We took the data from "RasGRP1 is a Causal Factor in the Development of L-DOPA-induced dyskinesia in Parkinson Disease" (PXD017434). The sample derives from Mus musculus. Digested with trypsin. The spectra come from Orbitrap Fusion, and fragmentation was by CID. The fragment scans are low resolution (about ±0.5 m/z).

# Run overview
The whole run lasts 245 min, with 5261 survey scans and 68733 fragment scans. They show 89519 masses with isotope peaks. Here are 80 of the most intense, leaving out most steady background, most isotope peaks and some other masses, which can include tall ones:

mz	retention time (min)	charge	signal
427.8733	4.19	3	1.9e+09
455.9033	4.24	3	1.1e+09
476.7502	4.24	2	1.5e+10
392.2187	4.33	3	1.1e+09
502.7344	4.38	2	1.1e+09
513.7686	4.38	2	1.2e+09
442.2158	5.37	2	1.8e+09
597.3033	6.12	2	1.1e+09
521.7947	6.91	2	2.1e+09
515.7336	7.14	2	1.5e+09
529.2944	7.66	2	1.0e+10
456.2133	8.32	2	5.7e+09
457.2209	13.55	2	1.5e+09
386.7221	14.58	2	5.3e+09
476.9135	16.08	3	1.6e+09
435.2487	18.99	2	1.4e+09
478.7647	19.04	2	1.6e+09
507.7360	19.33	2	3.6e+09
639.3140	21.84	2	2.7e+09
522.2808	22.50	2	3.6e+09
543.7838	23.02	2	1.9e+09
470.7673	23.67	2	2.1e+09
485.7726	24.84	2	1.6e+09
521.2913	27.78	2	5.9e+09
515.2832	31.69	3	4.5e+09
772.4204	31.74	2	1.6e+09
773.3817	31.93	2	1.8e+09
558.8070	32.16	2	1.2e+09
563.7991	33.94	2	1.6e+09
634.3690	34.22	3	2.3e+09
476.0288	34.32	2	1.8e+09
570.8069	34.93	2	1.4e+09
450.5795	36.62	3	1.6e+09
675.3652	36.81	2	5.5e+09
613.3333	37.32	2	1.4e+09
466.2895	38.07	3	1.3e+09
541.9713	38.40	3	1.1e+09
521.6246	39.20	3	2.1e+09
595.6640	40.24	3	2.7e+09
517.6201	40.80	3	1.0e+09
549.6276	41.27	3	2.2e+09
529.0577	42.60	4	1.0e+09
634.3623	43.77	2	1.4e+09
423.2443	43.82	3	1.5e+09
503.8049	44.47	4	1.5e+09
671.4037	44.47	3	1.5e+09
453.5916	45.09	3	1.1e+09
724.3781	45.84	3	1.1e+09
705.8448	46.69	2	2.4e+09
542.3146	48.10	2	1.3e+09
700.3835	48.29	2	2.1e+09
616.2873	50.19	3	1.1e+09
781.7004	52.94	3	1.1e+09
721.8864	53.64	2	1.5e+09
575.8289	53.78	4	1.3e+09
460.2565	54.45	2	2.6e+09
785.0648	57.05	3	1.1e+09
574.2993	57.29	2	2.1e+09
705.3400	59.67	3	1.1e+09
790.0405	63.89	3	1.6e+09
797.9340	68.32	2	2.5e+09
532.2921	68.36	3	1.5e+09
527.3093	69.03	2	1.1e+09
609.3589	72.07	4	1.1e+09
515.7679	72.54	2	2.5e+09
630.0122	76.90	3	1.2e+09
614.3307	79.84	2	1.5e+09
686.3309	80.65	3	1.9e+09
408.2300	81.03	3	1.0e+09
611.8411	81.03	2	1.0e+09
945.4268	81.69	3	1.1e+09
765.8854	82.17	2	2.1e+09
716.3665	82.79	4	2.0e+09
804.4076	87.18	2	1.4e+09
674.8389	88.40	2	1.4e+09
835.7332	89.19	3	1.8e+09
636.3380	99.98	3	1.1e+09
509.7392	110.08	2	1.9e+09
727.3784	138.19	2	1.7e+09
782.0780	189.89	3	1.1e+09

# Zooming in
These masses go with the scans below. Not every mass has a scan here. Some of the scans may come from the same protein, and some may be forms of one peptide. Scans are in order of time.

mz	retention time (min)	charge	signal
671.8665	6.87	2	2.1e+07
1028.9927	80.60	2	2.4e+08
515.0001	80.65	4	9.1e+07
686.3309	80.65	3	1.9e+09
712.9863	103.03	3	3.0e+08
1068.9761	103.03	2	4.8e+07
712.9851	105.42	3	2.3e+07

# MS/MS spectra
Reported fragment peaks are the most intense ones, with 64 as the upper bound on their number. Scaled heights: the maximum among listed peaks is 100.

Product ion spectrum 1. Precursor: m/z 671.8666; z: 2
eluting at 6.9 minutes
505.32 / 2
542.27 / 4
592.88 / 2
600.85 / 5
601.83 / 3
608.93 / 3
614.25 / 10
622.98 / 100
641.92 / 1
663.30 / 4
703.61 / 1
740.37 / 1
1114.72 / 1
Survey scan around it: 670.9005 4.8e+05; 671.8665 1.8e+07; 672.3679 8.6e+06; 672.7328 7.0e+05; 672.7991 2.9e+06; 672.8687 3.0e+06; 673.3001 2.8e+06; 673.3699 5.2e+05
ID: unknown

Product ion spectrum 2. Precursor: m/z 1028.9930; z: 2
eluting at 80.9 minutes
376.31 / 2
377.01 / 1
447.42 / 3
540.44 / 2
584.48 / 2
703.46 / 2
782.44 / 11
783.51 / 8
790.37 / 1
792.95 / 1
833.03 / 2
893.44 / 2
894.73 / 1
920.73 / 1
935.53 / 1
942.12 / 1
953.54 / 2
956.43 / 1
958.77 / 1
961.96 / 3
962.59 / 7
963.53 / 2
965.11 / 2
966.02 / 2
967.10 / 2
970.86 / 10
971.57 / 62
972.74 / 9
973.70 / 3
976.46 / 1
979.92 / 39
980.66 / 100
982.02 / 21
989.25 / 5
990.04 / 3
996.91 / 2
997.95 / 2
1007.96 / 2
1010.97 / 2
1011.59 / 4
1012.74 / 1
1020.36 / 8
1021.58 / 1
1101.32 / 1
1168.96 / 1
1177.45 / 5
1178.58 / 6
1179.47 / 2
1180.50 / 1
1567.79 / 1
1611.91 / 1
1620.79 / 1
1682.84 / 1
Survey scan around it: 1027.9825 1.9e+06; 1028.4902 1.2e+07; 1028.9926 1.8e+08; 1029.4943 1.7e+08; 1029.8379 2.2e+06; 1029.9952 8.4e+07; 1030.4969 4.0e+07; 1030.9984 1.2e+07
ID: [TMT6plex]-FYYSSGSSS[Phospho]PTHAK[TMT6plex], toss-up; or [TMT6plex]-FYYSSGS[Phospho]SSPTHAK[TMT6plex], long shot; or [TMT6plex]-FYYSS[Phospho]GSSSPTHAK[TMT6plex], long shot; or [TMT6plex]-FYYSSGSS[Phospho]SPTHAK[TMT6plex], long shot
The peaks do not settle the modification site.
Ion assignments (best match):
mz,ion
376.31,y1
447.42,y2
540.44,b2
584.48,y3
703.46,b3
782.44,y5
979.92,prec-H3PO4++
1177.45,b9-H3PO4

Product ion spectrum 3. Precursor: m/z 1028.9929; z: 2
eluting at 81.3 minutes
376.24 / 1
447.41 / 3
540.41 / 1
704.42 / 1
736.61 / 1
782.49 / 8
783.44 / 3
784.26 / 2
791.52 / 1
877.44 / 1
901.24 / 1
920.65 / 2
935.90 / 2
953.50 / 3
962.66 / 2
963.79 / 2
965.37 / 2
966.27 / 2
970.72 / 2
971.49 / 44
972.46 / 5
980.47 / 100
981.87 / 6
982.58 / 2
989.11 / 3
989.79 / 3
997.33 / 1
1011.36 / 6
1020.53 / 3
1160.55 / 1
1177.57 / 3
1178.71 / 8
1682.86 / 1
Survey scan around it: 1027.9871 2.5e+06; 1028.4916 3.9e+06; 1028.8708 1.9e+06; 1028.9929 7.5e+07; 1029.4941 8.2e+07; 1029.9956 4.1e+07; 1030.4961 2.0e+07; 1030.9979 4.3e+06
ID: [TMT6plex]-FYYSSGSSS[Phospho]PTHAK[TMT6plex], toss-up; or [TMT6plex]-FYYSSGS[Phospho]SSPTHAK[TMT6plex], long shot; or [TMT6plex]-FYYSSGSS[Phospho]SPTHAK[TMT6plex], long shot
The peaks do not settle the modification site.
Ion assignments (best match):
mz,ion
376.24,y1
447.41,y2
782.49,y5
783.44,y5 13C
877.44,b5
980.47,prec-H3PO4++
1177.57,b9-H3PO4

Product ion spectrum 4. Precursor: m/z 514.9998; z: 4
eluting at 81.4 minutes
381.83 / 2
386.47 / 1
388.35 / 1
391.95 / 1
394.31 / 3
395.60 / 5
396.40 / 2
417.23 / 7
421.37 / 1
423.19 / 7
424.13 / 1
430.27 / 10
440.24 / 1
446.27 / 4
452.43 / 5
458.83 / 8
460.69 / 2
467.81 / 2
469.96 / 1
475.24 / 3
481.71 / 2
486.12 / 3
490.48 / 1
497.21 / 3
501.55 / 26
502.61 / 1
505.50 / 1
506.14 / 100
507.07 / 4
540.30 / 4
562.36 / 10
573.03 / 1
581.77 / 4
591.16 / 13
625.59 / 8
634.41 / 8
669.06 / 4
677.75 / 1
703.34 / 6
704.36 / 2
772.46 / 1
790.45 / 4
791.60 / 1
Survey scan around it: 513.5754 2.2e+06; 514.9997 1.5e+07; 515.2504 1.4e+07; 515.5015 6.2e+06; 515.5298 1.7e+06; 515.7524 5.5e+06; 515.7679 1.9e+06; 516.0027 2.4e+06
ID: [TMT6plex]-FYYSSGSSS[Phospho]PTHAK[TMT6plex], likely; or [TMT6plex]-FYYSSGSSSPT[Phospho]HAK[TMT6plex], long shot; or [TMT6plex]-FYYSSGSS[Phospho]SPTHAK[TMT6plex], long shot
The peaks do not settle the modification site.
Ion assignments (best match):
mz,ion
430.27,y2-NH3
475.24,y6++
540.30,b2
562.36,y8++
591.16,y9++
625.59,y10-H2O++ or y10-NH3++
634.41,y10++
703.34,b3
704.36,b3 13C
790.45,b4
791.60,b4 13C

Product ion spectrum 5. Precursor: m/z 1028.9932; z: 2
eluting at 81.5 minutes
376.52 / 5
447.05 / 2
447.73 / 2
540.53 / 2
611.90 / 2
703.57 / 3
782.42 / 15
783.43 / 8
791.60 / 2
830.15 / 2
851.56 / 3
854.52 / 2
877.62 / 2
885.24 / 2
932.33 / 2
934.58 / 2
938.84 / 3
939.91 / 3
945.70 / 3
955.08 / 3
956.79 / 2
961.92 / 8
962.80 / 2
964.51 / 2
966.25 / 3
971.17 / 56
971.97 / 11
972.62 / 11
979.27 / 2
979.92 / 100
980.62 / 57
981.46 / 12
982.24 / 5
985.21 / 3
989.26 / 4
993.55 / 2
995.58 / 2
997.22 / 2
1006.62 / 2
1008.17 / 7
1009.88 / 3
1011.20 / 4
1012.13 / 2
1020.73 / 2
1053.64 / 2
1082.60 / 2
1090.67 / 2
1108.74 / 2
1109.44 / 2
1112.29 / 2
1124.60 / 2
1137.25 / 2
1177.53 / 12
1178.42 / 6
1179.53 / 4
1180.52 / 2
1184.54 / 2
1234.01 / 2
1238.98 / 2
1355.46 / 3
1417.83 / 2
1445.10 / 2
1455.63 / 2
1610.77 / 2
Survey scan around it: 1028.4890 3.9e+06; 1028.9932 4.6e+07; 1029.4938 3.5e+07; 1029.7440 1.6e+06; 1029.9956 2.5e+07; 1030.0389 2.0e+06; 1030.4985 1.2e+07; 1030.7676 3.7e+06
ID: [TMT6plex]-FYYSSGSSS[Phospho]PTHAK[TMT6plex], very likely
Ion assignments:
mz,ion
376.52,y1
540.53,b2
703.57,b3
782.42,y5
783.43,y5 13C
851.56,y6-H3PO4
934.58,b6
938.84,y7-H3PO4
979.92,prec-H3PO4++
993.55,a7
1082.60,y9-H3PO4
1108.74,b8
1177.53,b9-H3PO4
1178.42,b9-H3PO4 13C
1455.63,b11-H2O
1610.77,b12

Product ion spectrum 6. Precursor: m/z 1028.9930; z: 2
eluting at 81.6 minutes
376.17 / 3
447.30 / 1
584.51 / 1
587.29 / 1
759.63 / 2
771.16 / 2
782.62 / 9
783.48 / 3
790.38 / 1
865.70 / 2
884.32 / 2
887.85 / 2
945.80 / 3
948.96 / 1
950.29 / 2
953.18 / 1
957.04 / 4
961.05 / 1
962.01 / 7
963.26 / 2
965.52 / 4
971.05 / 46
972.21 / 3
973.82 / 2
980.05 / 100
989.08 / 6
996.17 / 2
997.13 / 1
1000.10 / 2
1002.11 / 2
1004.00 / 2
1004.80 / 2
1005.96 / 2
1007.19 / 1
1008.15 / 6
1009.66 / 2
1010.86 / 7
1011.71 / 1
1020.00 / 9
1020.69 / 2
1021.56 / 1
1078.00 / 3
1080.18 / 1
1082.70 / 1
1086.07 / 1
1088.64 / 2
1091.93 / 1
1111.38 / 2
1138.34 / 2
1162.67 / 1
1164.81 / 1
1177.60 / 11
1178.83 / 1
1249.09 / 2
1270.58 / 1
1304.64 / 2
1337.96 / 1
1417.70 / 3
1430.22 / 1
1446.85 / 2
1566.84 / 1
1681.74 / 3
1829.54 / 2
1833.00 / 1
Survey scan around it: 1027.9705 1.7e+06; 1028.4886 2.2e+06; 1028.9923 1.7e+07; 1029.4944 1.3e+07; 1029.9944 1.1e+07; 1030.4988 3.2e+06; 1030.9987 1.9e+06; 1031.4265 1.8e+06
ID: [TMT6plex]-FYYSSGSSS[Phospho]PTHAK[TMT6plex], very likely; or [TMT6plex]-FYYSSGSS[Phospho]SPTHAK[TMT6plex], long shot
The peaks do not settle the modification site.
Ion assignments (best match):
mz,ion
376.17,y1
782.62,y5
783.48,y5 13C
980.05,prec-H3PO4++
1020.00,prec-H2O++
1177.60,b9-H3PO4
1681.74,b13

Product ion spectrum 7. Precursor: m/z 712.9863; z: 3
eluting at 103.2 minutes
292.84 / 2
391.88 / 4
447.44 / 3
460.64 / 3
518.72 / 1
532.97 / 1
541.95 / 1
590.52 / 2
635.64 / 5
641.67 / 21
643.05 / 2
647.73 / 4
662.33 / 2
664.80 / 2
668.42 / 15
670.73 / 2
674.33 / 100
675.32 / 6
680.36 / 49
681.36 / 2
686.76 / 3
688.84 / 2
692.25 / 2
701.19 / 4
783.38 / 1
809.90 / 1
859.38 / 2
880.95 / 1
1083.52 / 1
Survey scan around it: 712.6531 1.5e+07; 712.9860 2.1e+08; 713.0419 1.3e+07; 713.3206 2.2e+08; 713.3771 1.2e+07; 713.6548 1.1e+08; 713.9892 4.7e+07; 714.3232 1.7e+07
ID: [TMT6plex]-FYYSS[Phospho]GSSS[Phospho]PTHAK[TMT6plex], long shot; or [TMT6plex]-FYYS[Phospho]SGSSS[Phospho]PTHAK[TMT6plex], long shot; or [TMT6plex]-FYY[Phospho]SSGSSS[Phospho]PTHAK[TMT6plex], long shot; or [TMT6plex]-FY[Phospho]YSSGSSS[Phospho]PTHAK[TMT6plex], long shot
The peaks do not settle the modification site.
Ion assignments (best match):
mz,ion
292.84,y3++
391.88,y5++
447.44,y2
668.42,y4-NH3
674.33,y10++
680.36,prec-H3PO4+++
859.38,b5-H3PO4

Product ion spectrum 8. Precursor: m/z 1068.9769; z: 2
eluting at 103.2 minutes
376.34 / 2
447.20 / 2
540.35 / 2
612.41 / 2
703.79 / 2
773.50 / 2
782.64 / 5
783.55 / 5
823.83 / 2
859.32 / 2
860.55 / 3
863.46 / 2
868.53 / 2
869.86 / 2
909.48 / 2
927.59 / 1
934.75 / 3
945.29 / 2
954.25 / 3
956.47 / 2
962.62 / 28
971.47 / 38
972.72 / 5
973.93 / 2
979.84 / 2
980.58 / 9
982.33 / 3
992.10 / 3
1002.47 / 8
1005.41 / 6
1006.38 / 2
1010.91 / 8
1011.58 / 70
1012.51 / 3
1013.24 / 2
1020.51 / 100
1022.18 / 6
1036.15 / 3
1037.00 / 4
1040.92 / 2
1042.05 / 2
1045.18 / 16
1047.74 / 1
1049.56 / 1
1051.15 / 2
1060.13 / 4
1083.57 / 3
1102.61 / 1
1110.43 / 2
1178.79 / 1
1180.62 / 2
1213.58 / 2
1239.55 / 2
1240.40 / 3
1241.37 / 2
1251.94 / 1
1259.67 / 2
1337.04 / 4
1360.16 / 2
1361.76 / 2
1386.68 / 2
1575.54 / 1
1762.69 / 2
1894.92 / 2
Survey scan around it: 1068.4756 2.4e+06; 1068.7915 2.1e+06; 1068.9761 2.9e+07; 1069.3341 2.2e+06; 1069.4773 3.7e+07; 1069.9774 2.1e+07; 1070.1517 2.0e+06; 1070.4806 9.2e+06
ID: [TMT6plex]-FYYSS[Phospho]GS[Phospho]SSPTHAK[TMT6plex], toss-up; or [TMT6plex]-FYYS[Phospho]SGS[Phospho]SSPTHAK[TMT6plex], long shot
The peaks do not settle the modification site.
Ion assignments (best match):
mz,ion
782.64,y5
859.32,b5-H3PO4
1060.13,prec-H2O++
1083.57,b7-H3PO4
1180.62,y9
1240.40,a8

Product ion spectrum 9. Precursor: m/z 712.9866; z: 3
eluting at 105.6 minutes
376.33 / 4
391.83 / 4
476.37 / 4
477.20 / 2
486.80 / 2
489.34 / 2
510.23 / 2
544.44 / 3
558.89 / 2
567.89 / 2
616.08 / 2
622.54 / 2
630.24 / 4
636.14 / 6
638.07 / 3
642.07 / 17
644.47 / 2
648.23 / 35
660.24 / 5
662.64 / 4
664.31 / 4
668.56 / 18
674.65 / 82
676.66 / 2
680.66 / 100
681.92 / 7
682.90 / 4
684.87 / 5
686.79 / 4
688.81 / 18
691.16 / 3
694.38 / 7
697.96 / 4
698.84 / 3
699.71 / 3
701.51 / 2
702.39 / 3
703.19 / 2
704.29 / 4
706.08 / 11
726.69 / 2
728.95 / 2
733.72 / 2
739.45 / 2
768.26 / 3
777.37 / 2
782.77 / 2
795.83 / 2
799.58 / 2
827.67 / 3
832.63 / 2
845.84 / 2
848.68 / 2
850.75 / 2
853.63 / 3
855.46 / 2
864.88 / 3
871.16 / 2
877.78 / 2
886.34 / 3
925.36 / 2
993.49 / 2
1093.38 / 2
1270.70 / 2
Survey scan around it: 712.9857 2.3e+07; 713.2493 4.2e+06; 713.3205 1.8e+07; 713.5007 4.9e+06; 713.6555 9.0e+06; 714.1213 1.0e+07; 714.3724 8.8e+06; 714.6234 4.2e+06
ID: [TMT6plex]-FYYSSGSS[Phospho]S[Phospho]PTHAK[TMT6plex], toss-up; or [TMT6plex]-FYYSSGS[Phospho]SS[Phospho]PTHAK[TMT6plex], long shot; or [TMT6plex]-FYYSS[Phospho]GSSS[Phospho]PTHAK[TMT6plex], long shot; or [TMT6plex]-FYYS[Phospho]SGSSS[Phospho]PTHAK[TMT6plex], long shot
The peaks do not settle the modification site.
Ion assignments (best match):
mz,ion
376.33,y1
391.83,y5++
668.56,y4-NH3 or y11-H3PO4++
674.65,y10++
680.66,prec-H3PO4+++

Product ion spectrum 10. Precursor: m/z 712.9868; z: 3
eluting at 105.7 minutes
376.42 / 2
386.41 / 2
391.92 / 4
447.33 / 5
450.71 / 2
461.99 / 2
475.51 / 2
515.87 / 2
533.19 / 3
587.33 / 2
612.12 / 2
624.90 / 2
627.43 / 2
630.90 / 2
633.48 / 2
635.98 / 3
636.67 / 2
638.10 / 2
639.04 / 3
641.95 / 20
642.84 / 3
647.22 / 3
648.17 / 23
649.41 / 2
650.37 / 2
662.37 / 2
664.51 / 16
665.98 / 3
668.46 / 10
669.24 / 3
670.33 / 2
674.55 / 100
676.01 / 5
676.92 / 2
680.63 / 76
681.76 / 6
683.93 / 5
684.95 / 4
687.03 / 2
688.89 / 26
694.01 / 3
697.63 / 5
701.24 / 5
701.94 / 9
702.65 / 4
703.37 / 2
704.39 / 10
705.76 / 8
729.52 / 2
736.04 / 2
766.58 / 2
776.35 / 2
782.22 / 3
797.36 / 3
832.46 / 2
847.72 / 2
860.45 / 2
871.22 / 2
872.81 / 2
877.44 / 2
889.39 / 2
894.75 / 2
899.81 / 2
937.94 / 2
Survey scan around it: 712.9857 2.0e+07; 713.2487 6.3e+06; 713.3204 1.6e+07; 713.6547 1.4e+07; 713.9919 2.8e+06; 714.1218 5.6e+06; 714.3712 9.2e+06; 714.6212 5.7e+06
ID: [TMT6plex]-FYYSSGS[Phospho]SS[Phospho]PTHAK[TMT6plex], toss-up; or [TMT6plex]-FYYSSGSS[Phospho]S[Phospho]PTHAK[TMT6plex], long shot; or [TMT6plex]-FYYSSGS[Phospho]S[Phospho]SPTHAK[TMT6plex], long shot
The peaks do not settle the modification site.
Ion assignments (best match):
mz,ion
447.33,y2
630.90,y9++
668.46,y4-NH3
674.55,y10++
680.63,prec-H3PO4+++

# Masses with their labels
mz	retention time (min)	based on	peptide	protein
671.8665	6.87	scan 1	not assigned	-
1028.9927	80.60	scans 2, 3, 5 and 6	[TMT6plex]-FYYSSGSSS[Phospho]PTHAK[TMT6plex]	Cldn11
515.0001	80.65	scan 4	[TMT6plex]-FYYSSGSSS[Phospho]PTHAK[TMT6plex] (site uncertain)	Cldn11
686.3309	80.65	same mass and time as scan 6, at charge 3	[TMT6plex]-FYYSSGSSS[Phospho]PTHAK[TMT6plex] (site uncertain)	Cldn11
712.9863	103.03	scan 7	[TMT6plex]-FYYSS[Phospho]GSSS[Phospho]PTHAK[TMT6plex] (only a guess)	Cldn11, if the peptide is right
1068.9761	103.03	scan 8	[TMT6plex]-FYYSS[Phospho]GS[Phospho]SSPTHAK[TMT6plex] (only a guess)	Cldn11, if the peptide is right
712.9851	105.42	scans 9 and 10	[TMT6plex]-FYYSSGSS[Phospho]S[Phospho]PTHAK[TMT6plex] (only a guess)	Cldn11, if the peptide is right